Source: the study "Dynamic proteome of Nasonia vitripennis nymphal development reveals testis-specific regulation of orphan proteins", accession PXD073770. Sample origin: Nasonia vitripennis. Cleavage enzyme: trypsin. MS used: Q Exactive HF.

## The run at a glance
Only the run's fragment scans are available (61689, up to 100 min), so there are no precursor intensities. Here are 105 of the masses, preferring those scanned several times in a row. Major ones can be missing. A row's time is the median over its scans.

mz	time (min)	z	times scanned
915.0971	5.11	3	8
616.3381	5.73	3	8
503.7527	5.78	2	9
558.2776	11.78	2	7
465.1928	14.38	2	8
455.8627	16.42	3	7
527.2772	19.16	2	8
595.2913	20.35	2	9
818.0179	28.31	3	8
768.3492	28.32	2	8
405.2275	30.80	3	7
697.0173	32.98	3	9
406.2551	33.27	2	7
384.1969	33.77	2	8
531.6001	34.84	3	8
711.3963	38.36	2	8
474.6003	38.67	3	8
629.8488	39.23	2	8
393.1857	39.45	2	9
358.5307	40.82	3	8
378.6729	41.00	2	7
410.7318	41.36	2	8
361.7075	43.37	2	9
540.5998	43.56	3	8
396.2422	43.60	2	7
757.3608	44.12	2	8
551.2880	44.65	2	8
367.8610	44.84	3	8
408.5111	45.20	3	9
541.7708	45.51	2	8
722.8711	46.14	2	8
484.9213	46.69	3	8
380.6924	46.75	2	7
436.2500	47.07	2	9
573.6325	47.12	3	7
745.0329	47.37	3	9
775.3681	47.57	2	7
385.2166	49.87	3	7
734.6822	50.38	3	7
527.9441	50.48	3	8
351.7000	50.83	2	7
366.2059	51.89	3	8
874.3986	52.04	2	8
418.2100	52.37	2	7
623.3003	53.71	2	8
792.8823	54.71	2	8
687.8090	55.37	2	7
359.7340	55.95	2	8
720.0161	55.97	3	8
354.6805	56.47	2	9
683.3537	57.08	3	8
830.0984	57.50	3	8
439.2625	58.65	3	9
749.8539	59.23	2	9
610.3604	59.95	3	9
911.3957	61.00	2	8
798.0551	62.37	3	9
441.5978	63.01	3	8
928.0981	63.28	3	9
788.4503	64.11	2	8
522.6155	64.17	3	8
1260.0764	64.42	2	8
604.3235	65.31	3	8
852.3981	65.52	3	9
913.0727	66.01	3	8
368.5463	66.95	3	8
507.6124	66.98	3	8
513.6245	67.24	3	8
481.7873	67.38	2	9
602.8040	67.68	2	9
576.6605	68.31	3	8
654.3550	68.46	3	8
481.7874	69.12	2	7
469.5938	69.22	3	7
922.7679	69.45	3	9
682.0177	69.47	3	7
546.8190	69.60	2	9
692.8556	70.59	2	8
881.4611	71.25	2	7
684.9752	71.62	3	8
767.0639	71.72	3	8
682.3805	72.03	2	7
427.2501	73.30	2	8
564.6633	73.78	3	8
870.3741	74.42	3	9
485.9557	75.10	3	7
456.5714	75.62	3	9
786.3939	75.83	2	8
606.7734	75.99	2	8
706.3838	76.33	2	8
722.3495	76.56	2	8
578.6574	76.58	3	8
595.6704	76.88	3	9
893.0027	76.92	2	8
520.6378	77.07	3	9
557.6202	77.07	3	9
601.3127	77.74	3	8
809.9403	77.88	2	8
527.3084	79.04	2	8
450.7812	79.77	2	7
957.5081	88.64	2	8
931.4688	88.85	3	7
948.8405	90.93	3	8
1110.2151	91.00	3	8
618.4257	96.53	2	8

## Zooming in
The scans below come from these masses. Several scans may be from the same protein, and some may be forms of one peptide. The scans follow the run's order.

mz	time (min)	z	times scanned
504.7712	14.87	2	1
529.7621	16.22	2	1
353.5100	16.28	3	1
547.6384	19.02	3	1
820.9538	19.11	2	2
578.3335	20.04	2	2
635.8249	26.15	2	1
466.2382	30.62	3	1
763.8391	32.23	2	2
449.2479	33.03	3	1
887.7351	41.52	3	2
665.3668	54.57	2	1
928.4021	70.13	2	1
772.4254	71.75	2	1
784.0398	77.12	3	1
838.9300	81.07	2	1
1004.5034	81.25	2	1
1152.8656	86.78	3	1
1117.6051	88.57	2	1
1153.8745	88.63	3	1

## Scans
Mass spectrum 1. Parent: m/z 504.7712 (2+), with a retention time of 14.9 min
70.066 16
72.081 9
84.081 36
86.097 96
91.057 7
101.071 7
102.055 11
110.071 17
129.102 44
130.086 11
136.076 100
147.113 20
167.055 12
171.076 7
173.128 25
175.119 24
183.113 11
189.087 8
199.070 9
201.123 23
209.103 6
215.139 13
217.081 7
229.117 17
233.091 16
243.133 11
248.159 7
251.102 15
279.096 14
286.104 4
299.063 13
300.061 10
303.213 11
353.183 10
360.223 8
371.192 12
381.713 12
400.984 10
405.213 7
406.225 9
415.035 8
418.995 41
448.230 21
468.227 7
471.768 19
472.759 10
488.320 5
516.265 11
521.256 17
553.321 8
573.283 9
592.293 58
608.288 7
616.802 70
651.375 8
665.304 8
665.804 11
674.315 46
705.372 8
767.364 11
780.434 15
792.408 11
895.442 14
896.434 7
Putative peptide: LDEYKNVK
Assignment confidence: 0.99
Other contenders: n/a
Source protein: Thioredoxin domain-containing protein (100123082, A0A7M7G807)
Fragment annotation:
72.081	immonium V
84.081	immonium K-NH3
86.097	immonium L/I
102.055	immonium E
129.102	y1-H2O
130.086	y1-NH3
136.076	immonium Y
147.113	y1
201.123	a2
229.117	b2
360.223	y3
381.713	y6-H2O^2
448.230	y7^2
488.320	y4
651.375	y5
780.434	y6
895.442	y7

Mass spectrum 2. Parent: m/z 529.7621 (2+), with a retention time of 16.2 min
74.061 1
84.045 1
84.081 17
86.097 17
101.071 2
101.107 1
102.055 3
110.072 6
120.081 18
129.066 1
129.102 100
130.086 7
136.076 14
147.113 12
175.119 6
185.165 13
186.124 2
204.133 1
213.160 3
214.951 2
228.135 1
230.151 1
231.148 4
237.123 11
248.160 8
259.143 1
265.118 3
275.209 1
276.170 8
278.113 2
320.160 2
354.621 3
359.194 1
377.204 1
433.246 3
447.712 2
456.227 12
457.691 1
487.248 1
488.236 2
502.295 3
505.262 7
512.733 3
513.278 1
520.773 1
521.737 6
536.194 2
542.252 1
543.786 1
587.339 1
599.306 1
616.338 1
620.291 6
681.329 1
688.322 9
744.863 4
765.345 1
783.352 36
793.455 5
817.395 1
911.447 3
Putative peptide: FKYDQETK
Assignment confidence: 0.99
Other contenders: n/a
Source protein: Glucose-methanol-choline oxidoreductase N-terminal domain-containing protein (A0A7M7QMT9)
Fragment annotation:
74.061	immonium T
84.045	immonium E-H2O
84.081	immonium K-NH3
101.071	immonium Q
101.107	immonium K
102.055	immonium E
120.081	immonium F
129.102	y1-H2O
130.086	y1-NH3
136.076	immonium Y
147.113	y1
230.151	y2-H2O
248.160	y2
259.143	b2-NH3
276.170	b2
359.194	y3-H2O
377.204	y3
456.227	y7^2
487.248	y4-H2O
488.236	y4-NH3
505.262	y4
536.194	internal-YDQE
620.291	y5
765.345	y6-H2O
783.352	y6
911.447	y7

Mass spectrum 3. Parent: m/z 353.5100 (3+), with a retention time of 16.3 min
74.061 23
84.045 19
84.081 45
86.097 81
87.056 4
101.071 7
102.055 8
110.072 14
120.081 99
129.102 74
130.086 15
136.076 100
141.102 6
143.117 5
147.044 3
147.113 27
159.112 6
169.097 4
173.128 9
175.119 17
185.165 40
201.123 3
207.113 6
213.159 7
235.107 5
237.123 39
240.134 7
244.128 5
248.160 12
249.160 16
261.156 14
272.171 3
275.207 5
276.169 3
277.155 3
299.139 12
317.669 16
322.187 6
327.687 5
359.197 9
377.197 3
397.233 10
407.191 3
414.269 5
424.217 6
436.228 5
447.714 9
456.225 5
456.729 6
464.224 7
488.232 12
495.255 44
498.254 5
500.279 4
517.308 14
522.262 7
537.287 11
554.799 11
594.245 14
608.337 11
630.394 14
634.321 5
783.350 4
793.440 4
The same neutral mass as scan 2, in a different charge state and at about the same time. The peaks in common include scan 2's b2, y1, y2, y6 and y7^2.
Putative peptide: FKYDQETK
Assignment confidence: 0.99
Other contenders: n/a
Source protein: Glucose-methanol-choline oxidoreductase N-terminal domain-containing protein (A0A7M7QMT9)
Fragment annotation:
74.061	y1^2
84.045	immonium E-H2O
84.081	immonium K-NH3
101.071	immonium Q
102.055	immonium E
120.081	immonium F
129.102	y1-H2O
130.086	y1-NH3
136.076	immonium Y
147.113	y1
244.128	y4-H2O^2
248.160	y2
276.169	b2
407.191	internal-KYD
447.714	y7-NH3^2
456.225	y7^2
488.232	y4-NH3
783.350	y6

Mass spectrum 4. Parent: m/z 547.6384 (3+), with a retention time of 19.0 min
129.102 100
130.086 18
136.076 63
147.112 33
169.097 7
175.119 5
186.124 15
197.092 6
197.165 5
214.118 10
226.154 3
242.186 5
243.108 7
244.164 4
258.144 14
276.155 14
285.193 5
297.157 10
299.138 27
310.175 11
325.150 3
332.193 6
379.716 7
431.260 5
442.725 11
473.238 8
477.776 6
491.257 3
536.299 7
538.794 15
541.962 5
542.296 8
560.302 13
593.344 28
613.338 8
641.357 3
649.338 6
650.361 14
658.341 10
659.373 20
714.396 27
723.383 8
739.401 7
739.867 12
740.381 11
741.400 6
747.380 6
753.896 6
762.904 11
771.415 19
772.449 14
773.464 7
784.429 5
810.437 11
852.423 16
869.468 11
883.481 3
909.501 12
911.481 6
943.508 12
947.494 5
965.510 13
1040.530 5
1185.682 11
Putative peptide: VNGANPSEVKEQIKK
Assignment confidence: 0.90
Other contenders: n/a
Source protein: Thioredoxin domain-containing protein (100123082, A0A7M7G807)
Fragment annotation:
129.102	y1-H2O
130.086	y1-NH3
147.112	y1
186.124	a2
197.092	b2-NH3
214.118	b2
243.108	internal-NGA
325.150	b4-NH3
536.299	y9-NH3^2
541.962	parent-NH3^3
542.296	parent-NH3^3+i
593.344	y10^2
641.357	y11-H2O^2
650.361	y11^2
714.396	y13^2
762.904	y14-NH3^2
771.415	y14^2
1185.682	y10
Probable second peptide in the scan: RKQAEQQLVEVNAK/3 at m/z 547.64, with y3 332.193, y4 431.260, y5 560.302, b5 613.338, y6 659.373, b6 741.400, y7 772.449

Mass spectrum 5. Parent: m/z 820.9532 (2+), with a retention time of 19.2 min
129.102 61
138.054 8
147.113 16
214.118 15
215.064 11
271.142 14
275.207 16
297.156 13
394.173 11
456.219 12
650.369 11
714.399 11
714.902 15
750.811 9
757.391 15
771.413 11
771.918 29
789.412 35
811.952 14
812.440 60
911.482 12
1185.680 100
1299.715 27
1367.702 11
Same neutral mass as scan 4, in a different charge state and at about the same time. Recurring here: that scan's b2, y1, y10, y11^2, y13^2 and y14^2.
Putative peptide: VNGANPSEVKEQIKK
Assignment confidence: 0.99
Other contenders: n/a
Source protein: Thioredoxin domain-containing protein (100123082, A0A7M7G807)
Fragment annotation:
129.102	y1-H2O
147.113	y1
214.118	b2
271.142	b3
275.207	y2
456.219	b5
650.369	y11^2
714.399	y13^2
714.902	y13^2+i
771.413	y14^2
811.952	parent-H2O^2
812.440	parent-NH3^2
1185.680	y10
1299.715	y11

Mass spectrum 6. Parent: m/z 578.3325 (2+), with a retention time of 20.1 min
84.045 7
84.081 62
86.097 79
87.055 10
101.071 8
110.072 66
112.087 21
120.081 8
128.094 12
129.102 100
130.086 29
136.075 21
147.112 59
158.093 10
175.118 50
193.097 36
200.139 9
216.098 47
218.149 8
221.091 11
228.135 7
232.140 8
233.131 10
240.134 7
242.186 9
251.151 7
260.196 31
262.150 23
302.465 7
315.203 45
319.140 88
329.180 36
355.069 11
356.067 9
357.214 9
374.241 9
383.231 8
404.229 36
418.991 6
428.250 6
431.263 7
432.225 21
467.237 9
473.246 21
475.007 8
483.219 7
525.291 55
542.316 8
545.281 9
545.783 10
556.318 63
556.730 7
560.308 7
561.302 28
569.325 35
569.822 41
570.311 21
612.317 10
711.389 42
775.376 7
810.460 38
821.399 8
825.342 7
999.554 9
Putative peptide: TNLVVRPNSR
Assignment confidence: 0.99
Other contenders: n/a
Source protein: Glucose-methanol-choline oxidoreductase N-terminal domain-containing protein (A0A7M7QMT9)
Fragment annotation:
86.097	immonium L/I
87.055	immonium N
112.087	immonium R-NH3
158.093	y1-NH3
175.118	y1
216.098	b2
262.150	y2
329.180	b3
428.250	b4
473.246	y4
569.325	parent-H2O^2
569.822	parent-NH3^2
612.317	y5-NH3
711.389	y6-NH3
810.460	y7-NH3

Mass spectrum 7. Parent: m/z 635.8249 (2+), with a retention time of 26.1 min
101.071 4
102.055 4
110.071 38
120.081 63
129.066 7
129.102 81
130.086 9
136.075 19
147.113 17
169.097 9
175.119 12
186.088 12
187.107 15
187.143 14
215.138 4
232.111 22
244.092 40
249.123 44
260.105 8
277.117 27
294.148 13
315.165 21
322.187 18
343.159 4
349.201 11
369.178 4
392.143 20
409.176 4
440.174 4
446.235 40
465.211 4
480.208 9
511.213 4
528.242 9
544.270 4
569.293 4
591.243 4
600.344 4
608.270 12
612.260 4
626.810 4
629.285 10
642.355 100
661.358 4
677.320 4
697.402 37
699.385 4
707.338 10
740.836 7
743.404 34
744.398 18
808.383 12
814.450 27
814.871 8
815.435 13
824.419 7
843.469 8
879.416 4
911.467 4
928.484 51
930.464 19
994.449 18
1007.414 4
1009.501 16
Putative peptide: GADVNATPVPSSR
Assignment confidence: 0.99
Other contenders: n/a
Source protein: K Homology domain-containing protein (A0A7M7QDR9)
Fragment annotation:
101.071	a2
129.066	b2
175.119	y1
244.092	b3
315.165	a4
343.159	b4
440.174	b5-NH3
446.235	y4
511.213	b6-NH3
528.242	b6
612.260	b7-NH3
626.810	parent-H2O^2
629.285	b7
642.355	y6
743.404	y7
808.383	b9-NH3
928.484	y9
1009.501	b11
Probable second peptide in the scan: FEDATVQADM[+15.9949]K/2 at m/z 635.78, with y1 147.113, b2 277.117, y2 294.148, b3 392.143, y3 409.176, y4 480.208, y5 608.270, y6 707.338, y9 994.449

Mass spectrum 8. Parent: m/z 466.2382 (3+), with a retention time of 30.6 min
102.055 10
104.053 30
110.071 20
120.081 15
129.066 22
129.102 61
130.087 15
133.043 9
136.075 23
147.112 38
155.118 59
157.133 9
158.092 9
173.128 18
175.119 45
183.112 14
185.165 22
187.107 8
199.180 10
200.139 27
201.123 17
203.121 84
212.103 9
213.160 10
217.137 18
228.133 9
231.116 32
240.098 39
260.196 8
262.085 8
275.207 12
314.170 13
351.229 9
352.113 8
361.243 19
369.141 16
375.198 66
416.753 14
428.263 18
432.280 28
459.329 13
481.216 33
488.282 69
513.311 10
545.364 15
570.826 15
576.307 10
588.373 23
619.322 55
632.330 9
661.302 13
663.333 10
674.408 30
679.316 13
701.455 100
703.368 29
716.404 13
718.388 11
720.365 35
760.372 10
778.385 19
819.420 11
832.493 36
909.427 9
Putative peptide: GNTHAPTVMIAER
Assignment confidence: 0.99
Other contenders: n/a
Source protein: Glucose-methanol-choline oxidoreductase N-terminal domain-containing protein (A0A7M7QMT9)
Fragment annotation:
102.055	immonium E
104.053	immonium M
110.071	immonium H
158.092	y1-NH3
175.119	y1
314.170	internal-IAE
375.198	y3
481.216	b5
488.282	y4
619.322	y5
661.302	b7-H2O
679.316	b7
718.388	y6
760.372	b8-H2O
778.385	b8
909.427	b9
Probable second peptide in the scan: VMLEALKK/2 at m/z 466.29, with y1 147.112, b2 231.116, y2 275.207, y4 459.329, y5 588.373, y6 701.455, y7 832.493

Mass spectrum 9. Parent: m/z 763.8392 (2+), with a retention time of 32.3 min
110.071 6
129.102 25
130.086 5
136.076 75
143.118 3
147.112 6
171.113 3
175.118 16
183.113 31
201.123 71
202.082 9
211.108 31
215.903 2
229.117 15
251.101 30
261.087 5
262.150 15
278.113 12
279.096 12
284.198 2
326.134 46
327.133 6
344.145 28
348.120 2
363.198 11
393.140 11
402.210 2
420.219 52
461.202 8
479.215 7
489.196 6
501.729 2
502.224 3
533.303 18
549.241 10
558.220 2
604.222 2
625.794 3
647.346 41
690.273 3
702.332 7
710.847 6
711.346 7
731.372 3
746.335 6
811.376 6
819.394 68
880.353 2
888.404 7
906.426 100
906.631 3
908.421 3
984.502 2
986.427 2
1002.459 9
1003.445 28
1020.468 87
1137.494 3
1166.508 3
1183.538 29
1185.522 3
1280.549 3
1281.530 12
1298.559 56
Putative peptide: EVDYNSGDNLGTSR
Assignment confidence: 0.99
Other contenders: n/a
Source protein: Glucose-methanol-choline oxidoreductase N-terminal domain-containing protein (A0A7M7QMT9)
Fragment annotation:
136.076	immonium Y
143.118	internal-LG-CO
171.113	internal-LG
175.118	y1
201.123	a2
202.082	internal-NS
211.108	b2-H2O
229.117	b2
251.101	internal-DY-CO
262.150	y2
278.113	internal-YN
279.096	internal-DY
326.134	b3-H2O
344.145	b3
363.198	y3
393.140	internal-DYN
402.210	y4-H2O
420.219	y4
489.196	b4-H2O
501.729	y10-H2O^2
502.224	y10-NH3^2
533.303	y5
604.222	b5-NH3
647.346	y6
690.273	b6-H2O
819.394	y8
906.426	y9
1002.459	y10-H2O
1003.445	y10-NH3
1020.468	y10
1166.508	y11-NH3
1183.538	y11
1280.549	y12-H2O
1281.530	y12-NH3
1298.559	y12

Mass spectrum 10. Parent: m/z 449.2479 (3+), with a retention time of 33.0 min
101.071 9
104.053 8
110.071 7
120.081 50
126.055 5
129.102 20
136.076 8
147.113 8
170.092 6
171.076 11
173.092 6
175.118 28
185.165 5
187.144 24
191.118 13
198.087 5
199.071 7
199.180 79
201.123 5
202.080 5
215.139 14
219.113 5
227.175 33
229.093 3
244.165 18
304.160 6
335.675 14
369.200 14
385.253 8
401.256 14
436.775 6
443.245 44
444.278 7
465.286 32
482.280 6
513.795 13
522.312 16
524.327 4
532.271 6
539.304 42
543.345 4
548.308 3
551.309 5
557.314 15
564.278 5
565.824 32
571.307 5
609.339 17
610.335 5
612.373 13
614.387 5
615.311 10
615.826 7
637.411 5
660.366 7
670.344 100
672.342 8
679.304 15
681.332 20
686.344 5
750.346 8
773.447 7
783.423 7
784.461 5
Putative peptide: QSSNGAFIRPIR
Assignment confidence: 0.99
Other contenders: n/a
Source protein: Glucose-methanol-choline oxidoreductase N-terminal domain-containing protein (A0A7M7QMT9)
Fragment annotation:
101.071	a1
120.081	immonium F
175.118	y1
198.087	b2-H2O
199.071	b2-NH3
385.253	y3
401.256	y6^2
436.775	y7^2
443.245	parent-H2O^3
465.286	y8^2
513.795	y9-NH3^2
522.312	y9^2
524.327	y4-NH3
557.314	y10-NH3^2
565.824	y10^2
609.339	y11^2
637.411	y5-NH3

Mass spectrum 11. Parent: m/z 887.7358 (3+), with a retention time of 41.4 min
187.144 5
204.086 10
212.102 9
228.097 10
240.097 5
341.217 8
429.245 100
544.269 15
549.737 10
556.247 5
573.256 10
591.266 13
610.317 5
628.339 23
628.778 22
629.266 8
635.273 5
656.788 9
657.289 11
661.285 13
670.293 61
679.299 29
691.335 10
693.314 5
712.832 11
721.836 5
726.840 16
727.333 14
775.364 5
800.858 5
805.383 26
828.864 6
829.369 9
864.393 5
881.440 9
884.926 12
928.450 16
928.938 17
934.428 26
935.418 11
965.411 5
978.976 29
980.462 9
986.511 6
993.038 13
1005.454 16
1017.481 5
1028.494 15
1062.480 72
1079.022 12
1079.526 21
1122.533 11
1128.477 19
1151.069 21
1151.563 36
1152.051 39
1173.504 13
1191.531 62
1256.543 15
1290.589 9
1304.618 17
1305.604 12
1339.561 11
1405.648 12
Putative peptide: ASPHYHGTGGYQTIEGAENFDPNAK
Assignment confidence: 0.99
Other contenders: n/a
Source protein: Glucose-methanol-choline oxidoreductase N-terminal domain-containing protein (A0A7M7QMT9)
Fragment annotation:
212.102	internal-PN
429.245	y4
544.269	y5
556.247	b5
628.778	b12^2
670.293	b13-H2O^2
679.299	b13^2
691.335	y6
693.314	b6
726.840	b14-H2O^2
727.333	b14-NH3^2
805.383	y7
828.864	b16^2
829.369	b16^2+i
864.393	b17^2
934.428	y8
965.411	b10
1005.454	y9
1062.480	y10
1128.477	b11
1173.504	y11-H2O
1191.531	y11
1256.543	b12
1304.618	y12
1339.561	b13-H2O
1405.648	y13

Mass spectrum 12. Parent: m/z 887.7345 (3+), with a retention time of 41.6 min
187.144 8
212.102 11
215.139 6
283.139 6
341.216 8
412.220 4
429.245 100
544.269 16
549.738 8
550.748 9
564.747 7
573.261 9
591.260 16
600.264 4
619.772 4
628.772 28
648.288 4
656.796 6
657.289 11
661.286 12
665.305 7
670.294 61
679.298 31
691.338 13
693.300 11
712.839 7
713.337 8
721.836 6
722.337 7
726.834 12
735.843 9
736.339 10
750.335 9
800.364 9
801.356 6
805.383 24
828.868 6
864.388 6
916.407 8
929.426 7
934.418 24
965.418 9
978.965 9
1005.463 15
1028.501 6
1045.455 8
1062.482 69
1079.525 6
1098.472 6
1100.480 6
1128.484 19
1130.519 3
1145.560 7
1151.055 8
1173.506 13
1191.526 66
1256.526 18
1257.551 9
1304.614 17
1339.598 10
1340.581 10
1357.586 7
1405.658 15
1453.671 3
The same precursor as scan 11 and at about the same time. Recurring here: scan 11's y6, y7, y8, y9, y10, y11, y12 and y13.
Putative peptide: ASPHYHGTGGYQTIEGAENFDPNAK
Assignment confidence: 0.99
Other contenders: n/a
Source protein: Glucose-methanol-choline oxidoreductase N-terminal domain-containing protein (A0A7M7QMT9)
Fragment annotation:
187.144	internal-TI-CO
212.102	internal-PN
215.139	internal-TI
283.139	internal-PNA
412.220	y4-NH3
429.245	y4
544.269	y5
564.747	b11^2
619.772	b12-H2O^2
628.772	b12^2
670.294	b13-H2O^2
679.298	b13^2
691.338	y6
693.300	b6
722.337	a7
726.834	b14-H2O^2
735.843	b14^2
736.339	b14^2+i
750.335	b7
800.364	b15^2
805.383	y7
828.868	b16^2
864.388	b17^2
916.407	y8-H2O
934.418	y8
965.418	b10
1005.463	y9
1045.455	y10-NH3
1062.482	y10
1128.484	b11
1173.506	y11-H2O
1191.526	y11
1256.526	b12
1304.614	y12
1339.598	b13-H2O
1340.581	b13-NH3
1357.586	b13
1405.658	y13
1453.671	b14-NH3

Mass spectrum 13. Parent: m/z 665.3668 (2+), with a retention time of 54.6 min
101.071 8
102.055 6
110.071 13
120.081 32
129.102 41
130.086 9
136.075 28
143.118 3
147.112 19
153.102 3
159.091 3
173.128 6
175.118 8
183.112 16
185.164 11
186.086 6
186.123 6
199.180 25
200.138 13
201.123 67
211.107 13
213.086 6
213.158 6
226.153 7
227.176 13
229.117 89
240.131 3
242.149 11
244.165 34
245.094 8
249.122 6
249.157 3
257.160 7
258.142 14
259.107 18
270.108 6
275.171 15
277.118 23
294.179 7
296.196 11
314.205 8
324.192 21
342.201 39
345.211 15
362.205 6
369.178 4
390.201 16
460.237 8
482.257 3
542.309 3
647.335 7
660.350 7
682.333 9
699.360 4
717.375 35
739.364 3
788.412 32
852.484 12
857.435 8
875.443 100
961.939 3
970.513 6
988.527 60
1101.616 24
Putative peptide: EVILSAGSIDTPK
Assignment confidence: 0.99
Other contenders: n/a
Source protein: Glucose-methanol-choline oxidoreductase N-terminal domain-containing protein (A0A7M7QMT9)
Fragment annotation:
102.055	a1
129.102	y1-H2O
130.086	y1-NH3
147.112	y1
185.164	internal-VI-CO
199.180	internal-IL-CO
201.123	a2
211.107	b2-H2O
213.158	internal-VI
226.153	y2-H2O
227.176	internal-IL
229.117	b2
240.131	internal-GSI-H2O
244.165	y2
258.142	internal-GSI
314.205	a3
324.192	b3-H2O
342.201	b3
345.211	y3
460.237	y4
660.350	y6
699.360	y7-H2O
717.375	y7
788.412	y8
852.484	b9-H2O
857.435	y9-H2O
875.443	y9
970.513	y10-H2O
988.527	y10
1101.616	y11

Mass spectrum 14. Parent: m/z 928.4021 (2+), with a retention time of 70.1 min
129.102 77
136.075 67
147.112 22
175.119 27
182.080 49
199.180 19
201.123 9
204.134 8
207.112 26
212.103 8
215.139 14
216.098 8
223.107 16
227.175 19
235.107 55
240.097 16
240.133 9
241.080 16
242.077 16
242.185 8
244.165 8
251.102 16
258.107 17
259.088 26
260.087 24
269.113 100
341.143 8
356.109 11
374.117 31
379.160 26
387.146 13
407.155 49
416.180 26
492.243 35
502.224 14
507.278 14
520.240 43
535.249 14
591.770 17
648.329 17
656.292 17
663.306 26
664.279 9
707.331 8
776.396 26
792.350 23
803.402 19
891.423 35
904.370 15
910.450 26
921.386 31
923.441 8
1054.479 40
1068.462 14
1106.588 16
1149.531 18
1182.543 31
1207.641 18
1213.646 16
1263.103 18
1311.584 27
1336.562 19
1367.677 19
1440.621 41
Putative peptide: GSDFIKQDYQEEFSY
Assignment confidence: 0.99
Other contenders: n/a
Source protein: Glucose-methanol-choline oxidoreductase N-terminal domain-containing protein (A0A7M7QMT9)
Fragment annotation:
136.075	immonium Y
182.080	y1
207.112	internal-FS-CO
235.107	internal-FS
240.097	internal-QE-H2O
242.077	b3-H2O
242.185	internal-IK
251.102	y2-H2O
258.107	internal-QE
260.087	b3
269.113	y2
379.160	a4
407.155	b4
416.180	y3
492.243	a5
502.224	b5-H2O
520.240	b5
535.249	internal-KQDY
591.770	b10^2
648.329	b6
656.292	b11^2
776.396	b7
891.423	b8
1054.479	b9
1182.543	b10
1311.584	b11
1336.562	y10
1440.621	b12

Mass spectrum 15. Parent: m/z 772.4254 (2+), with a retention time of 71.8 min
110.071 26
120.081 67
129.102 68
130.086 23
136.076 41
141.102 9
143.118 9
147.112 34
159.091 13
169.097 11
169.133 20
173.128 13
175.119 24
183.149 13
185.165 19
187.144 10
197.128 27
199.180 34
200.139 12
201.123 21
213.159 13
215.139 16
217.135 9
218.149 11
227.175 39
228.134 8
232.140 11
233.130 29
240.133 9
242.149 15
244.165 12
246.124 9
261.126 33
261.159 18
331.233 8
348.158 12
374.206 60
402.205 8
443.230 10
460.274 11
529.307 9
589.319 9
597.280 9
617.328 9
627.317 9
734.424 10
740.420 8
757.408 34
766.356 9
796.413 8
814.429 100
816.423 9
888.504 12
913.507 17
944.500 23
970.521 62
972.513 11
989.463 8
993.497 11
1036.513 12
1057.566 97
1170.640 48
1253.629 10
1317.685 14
Putative peptide: LLM[+15.9949]LSGVGPAEELAK
Assignment confidence: 0.99
Other contenders: n/a
Source protein: Glucose-methanol-choline oxidoreductase N-terminal domain-containing protein (A0A7M7QMT9)
Fragment annotation:
129.102	y1-H2O
130.086	y1-NH3
141.102	internal-PA-CO
147.112	y1
169.097	internal-PA
199.180	a2
200.139	y2-H2O
201.123	y2-NH3
218.149	y2
227.175	b2
233.130	internal-LM[+15.9949]-CO
261.126	internal-LM[+15.9949]
331.233	y3
348.158	internal-M[+15.9949]LS
374.206	b3
460.274	y4
589.319	y5
740.420	parent-CH4SO^2
757.408	y7
796.413	y8-H2O
814.429	y8
913.507	y9
970.521	y10
1057.566	y11
1170.640	y12
1317.685	y13

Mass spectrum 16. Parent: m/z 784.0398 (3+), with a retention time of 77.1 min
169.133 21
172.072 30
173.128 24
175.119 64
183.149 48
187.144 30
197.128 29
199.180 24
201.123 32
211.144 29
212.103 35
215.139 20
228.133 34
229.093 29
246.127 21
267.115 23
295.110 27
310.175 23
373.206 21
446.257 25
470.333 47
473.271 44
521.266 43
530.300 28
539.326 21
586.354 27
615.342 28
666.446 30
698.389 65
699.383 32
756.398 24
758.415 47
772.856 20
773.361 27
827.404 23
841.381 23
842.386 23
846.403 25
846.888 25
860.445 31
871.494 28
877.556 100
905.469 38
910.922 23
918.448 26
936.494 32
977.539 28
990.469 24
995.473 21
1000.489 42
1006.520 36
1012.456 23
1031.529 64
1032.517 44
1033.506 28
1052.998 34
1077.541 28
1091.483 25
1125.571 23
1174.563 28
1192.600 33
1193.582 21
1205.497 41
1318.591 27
Putative peptide: M[+15.9949]FHPNVYADGGIC[+57.0215]LDILQNR picked at isotope +1
Assignment confidence: 0.85
Other contenders: n/a
Source protein: E2 ubiquitin-conjugating enzyme (A0A7M7H3R2)
Fragment annotation:
175.119	y1
267.115	a2
295.110	b2
530.300	y4
758.415	y6
871.494	y7
1031.529	y8
1091.483	b9
1205.497	b11
1318.591	b12

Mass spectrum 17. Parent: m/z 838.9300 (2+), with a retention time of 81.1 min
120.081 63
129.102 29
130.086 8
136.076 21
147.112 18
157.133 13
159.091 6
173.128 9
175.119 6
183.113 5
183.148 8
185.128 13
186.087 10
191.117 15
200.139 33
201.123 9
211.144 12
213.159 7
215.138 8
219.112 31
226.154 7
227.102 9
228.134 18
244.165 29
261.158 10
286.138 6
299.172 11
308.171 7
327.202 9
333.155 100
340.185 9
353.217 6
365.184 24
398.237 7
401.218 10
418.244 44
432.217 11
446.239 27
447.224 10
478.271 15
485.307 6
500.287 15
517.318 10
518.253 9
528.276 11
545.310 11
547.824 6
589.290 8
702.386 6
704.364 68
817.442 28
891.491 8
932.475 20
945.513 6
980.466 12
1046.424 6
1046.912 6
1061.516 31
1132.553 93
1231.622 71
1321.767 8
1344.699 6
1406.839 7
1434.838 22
Putative peptide: FANIVAEDLPEISMK
Assignment confidence: 0.99
Other contenders: n/a
Source protein: Thioredoxin domain-containing protein (100123082, A0A7M7G807)
Fragment annotation:
120.081	immonium F
129.102	y1-H2O
130.086	y1-NH3
147.112	y1
173.128	internal-IS-CO
183.113	internal-IS-H2O
183.148	internal-LP-CO
186.087	internal-AN
191.117	a2
200.139	internal-NI-CO
201.123	internal-IS
211.144	internal-LP
213.159	internal-IV
219.112	b2
227.102	internal-PE
228.134	internal-NI
299.172	internal-ANI
327.202	internal-NIV
333.155	b3
340.185	internal-LPE
365.184	y3
398.237	internal-ANIV
418.244	a4
446.239	b4
478.271	y4
528.276	b5-NH3
545.310	b5
704.364	y6
817.442	y7
932.475	y8
1061.516	y9
1132.553	y10
1231.622	y11
1344.699	y12

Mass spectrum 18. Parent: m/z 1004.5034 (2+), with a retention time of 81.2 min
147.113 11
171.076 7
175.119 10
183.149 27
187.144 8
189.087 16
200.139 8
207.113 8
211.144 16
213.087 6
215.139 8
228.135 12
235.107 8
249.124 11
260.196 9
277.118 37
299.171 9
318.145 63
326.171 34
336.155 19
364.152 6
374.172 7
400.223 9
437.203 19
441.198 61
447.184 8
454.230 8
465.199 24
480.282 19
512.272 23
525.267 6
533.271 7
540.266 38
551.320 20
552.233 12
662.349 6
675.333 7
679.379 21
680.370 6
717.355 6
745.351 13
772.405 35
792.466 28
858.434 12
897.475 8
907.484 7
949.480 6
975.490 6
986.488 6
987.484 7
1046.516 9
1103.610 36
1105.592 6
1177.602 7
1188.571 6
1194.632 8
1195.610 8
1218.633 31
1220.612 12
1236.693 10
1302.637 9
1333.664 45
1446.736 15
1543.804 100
Putative peptide: TSFEPLDDVPDIQAGYIK
Assignment confidence: 0.98
Other contenders: n/a
Source protein: Glucose-methanol-choline oxidoreductase N-terminal domain-containing protein (A0A7M7QMT9)
Fragment annotation:
147.113	y1
171.076	b2-H2O
183.149	internal-PL-CO
189.087	b2
207.113	internal-SF-CO
211.144	internal-PL
213.087	internal-PD
235.107	internal-SF
249.124	internal-FE-CO
260.196	y2
277.118	internal-FE
318.145	b3-H2O
326.171	internal-PLD
336.155	b3
364.152	internal-SFE
374.172	internal-FEP
437.203	a4
441.198	internal-PLDD
447.184	b4-H2O
454.230	internal-PDIQ
465.199	b4
480.282	y4
525.267	internal-PDIQA
540.266	internal-PLDDV
551.320	y5
662.349	y6-NH3
675.333	b6
679.379	y6
772.405	y14^2
792.466	y7
907.484	y8
1103.610	y10
1218.633	y11
1333.664	y12
1446.736	y13
1543.804	y14

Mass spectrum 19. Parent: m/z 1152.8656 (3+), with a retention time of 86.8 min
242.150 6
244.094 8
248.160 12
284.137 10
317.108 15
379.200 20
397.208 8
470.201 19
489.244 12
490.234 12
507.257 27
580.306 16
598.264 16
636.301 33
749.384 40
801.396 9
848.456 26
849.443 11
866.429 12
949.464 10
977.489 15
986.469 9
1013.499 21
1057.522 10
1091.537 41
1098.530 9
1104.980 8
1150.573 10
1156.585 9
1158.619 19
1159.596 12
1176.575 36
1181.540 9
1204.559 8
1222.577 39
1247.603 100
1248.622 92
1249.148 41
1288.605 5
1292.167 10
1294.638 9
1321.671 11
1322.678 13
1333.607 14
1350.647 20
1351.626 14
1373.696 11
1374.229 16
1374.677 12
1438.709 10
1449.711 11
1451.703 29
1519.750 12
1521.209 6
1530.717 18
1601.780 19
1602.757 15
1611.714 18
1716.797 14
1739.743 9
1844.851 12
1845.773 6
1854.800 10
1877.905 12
Putative peptide: SNDLSVIHFYAPWADQC[+57.0215]TQMNEVLEQMTK picked at isotope +1
Assignment confidence: 0.99
Other contenders: n/a
Source protein: Thioredoxin domain-containing protein (100123082, A0A7M7G807)
Fragment annotation:
244.094	internal-DQ
248.160	y2
284.137	internal-PW
317.108	b3
379.200	y3
470.201	internal-PWAD
489.244	y8^2
490.234	y4-NH3
507.257	y4
598.264	internal-PWADQ
636.301	y5
749.384	y6
801.396	b14^2
848.456	y7
866.429	b8
977.489	y8
1013.499	b9
1091.537	y9
1104.980	y18^2
1176.575	b10
1204.559	y10-H2O
1222.577	y10
1247.603	b11
1333.607	y11-NH3
1350.647	y11
1451.703	y12
1530.717	b13
1601.780	b14
1611.714	y13
1716.797	b15
1739.743	y14
1844.851	b16
1854.800	y15

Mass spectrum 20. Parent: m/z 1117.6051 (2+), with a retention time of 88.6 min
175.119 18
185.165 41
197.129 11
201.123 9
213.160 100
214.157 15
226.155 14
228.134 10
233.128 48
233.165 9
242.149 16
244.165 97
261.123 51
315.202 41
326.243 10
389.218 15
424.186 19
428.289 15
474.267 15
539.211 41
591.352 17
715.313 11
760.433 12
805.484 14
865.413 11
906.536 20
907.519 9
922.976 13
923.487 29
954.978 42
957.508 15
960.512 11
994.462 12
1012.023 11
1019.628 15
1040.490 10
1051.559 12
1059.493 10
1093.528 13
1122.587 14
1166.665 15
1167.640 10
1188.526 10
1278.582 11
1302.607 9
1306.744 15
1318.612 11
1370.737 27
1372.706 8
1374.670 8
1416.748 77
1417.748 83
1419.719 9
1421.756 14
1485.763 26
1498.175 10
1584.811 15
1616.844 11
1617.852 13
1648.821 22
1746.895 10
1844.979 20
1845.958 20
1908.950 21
Putative peptide: VLLPYYDGFM[+15.9949]LTTLYLAPK
Assignment confidence: 0.90
Other contenders: n/a
Source protein: Glucose-methanol-choline oxidoreductase N-terminal domain-containing protein (A0A7M7QMT9)
Fragment annotation:
185.165	a2
213.160	b2
226.155	y2-H2O
244.165	y2
315.202	y3
326.243	b3
424.186	internal-PYY
428.289	y4
539.211	internal-PYYD
591.352	y5
805.484	y7
906.536	y8
922.976	y16-CH4SO^2
954.978	y16^2
1019.628	y9
1166.665	y10
1306.744	y12-CH4SO
1370.737	y12
1485.763	y13
1648.821	y14
1908.950	y16

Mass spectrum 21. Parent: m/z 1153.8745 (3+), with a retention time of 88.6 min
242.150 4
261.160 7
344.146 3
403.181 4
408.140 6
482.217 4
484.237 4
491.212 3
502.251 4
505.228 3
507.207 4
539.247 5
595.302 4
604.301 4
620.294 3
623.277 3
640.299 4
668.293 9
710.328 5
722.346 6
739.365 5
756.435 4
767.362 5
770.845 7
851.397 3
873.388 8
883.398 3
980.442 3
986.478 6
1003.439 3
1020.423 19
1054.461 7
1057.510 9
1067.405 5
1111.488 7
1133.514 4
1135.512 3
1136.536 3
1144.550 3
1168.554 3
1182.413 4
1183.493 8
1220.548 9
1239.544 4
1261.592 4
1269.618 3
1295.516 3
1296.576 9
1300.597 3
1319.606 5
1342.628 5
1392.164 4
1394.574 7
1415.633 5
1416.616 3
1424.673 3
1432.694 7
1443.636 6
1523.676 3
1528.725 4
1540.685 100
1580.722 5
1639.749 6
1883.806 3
Putative peptide: NMQSDVVYWLN[+0.9840]NHDGPMSVNGFMDNIAFLK picked at isotope +2
Assignment confidence: 0.20
Other contenders: NMQSDVVYWLNN[+0.9840]HDGPMSVNGFMDNIAFLK picked at isotope +2 (0.20); NMQSDVVYWLNNHDGPMSVN[+0.9840]GFMDNIAFLK picked at isotope +2 (0.10)
Source protein: Glucose-methanol-choline oxidoreductase N-terminal domain-containing protein (A0A7M7QMT9), if the peptide is right
Fragment annotation (top candidate):
1111.488	y20^2
1269.618	y11
1342.628	y23^2
1392.164	y24^2
1432.694	y25-H2O^2

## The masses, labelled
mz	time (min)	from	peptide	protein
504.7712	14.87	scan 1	LDEYKNVK	Thioredoxin domain-containing protein (A0A7M7G807)
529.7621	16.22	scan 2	FKYDQETK	Glucose-methanol-choline oxidoreductase N-terminal domain-containing protein (A0A7M7QMT9)
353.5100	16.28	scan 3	FKYDQETK	Glucose-methanol-choline oxidoreductase N-terminal domain-containing protein (A0A7M7QMT9)
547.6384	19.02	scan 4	VNGANPSEVKEQIKK	Thioredoxin domain-containing protein (A0A7M7G807)
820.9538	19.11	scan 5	VNGANPSEVKEQIKK	Thioredoxin domain-containing protein (A0A7M7G807)
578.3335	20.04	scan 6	TNLVVRPNSR	Glucose-methanol-choline oxidoreductase N-terminal domain-containing protein (A0A7M7QMT9)
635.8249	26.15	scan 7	GADVNATPVPSSR	K Homology domain-containing protein (A0A7M7QDR9)
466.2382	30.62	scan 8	GNTHAPTVMIAER	Glucose-methanol-choline oxidoreductase N-terminal domain-containing protein (A0A7M7QMT9)
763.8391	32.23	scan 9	EVDYNSGDNLGTSR	Glucose-methanol-choline oxidoreductase N-terminal domain-containing protein (A0A7M7QMT9)
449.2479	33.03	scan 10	QSSNGAFIRPIR	Glucose-methanol-choline oxidoreductase N-terminal domain-containing protein (A0A7M7QMT9)
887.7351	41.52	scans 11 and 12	ASPHYHGTGGYQTIEGAENFDPNAK	Glucose-methanol-choline oxidoreductase N-terminal domain-containing protein (A0A7M7QMT9)
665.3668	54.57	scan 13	EVILSAGSIDTPK	Glucose-methanol-choline oxidoreductase N-terminal domain-containing protein (A0A7M7QMT9)
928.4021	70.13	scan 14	GSDFIKQDYQEEFSY	Glucose-methanol-choline oxidoreductase N-terminal domain-containing protein (A0A7M7QMT9)
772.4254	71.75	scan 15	LLM[+15.9949]LSGVGPAEELAK	Glucose-methanol-choline oxidoreductase N-terminal domain-containing protein (A0A7M7QMT9)
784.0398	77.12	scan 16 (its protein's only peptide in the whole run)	M[+15.9949]FHPNVYADGGIC[+57.0215]LDILQNR picked at isotope +1	E2 ubiquitin-conjugating enzyme (A0A7M7H3R2) (rests on one peptide)
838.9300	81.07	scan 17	FANIVAEDLPEISMK	Thioredoxin domain-containing protein (A0A7M7G807)
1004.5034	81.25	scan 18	TSFEPLDDVPDIQAGYIK	Glucose-methanol-choline oxidoreductase N-terminal domain-containing protein (A0A7M7QMT9)
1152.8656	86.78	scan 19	SNDLSVIHFYAPWADQC[+57.0215]TQMNEVLEQMTK picked at isotope +1	Thioredoxin domain-containing protein (A0A7M7G807)
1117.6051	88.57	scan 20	VLLPYYDGFM[+15.9949]LTTLYLAPK	Glucose-methanol-choline oxidoreductase N-terminal domain-containing protein (A0A7M7QMT9)
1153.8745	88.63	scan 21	NMQSDVVYWLN[+0.9840]NHDGPMSVNGFMDNIAFLK picked at isotope +2 (only a guess)	Glucose-methanol-choline oxidoreductase N-terminal domain-containing protein (A0A7M7QMT9), if the peptide is right

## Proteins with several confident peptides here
- Scans 1, 4, 5, 17 and 19: 4 peptides of Thioredoxin domain-containing protein (100123082, A0A7M7G807). These scans cover residues 18-69 and 90-104 of its 321 residues.
- Scans 2, 3, 6, 8, 9, 10, 11, 12, 13, 14, 15, 18 and 20: 11 peptides of Glucose-methanol-choline oxidoreductase N-terminal domain-containing protein (A0A7M7QMT9). These scans cover residues 187-211, 224-237, 248-259, 263-272, 305-332, 401-426, 430-448 and 579-606 of its 606 residues. Scan 21 may belong here too.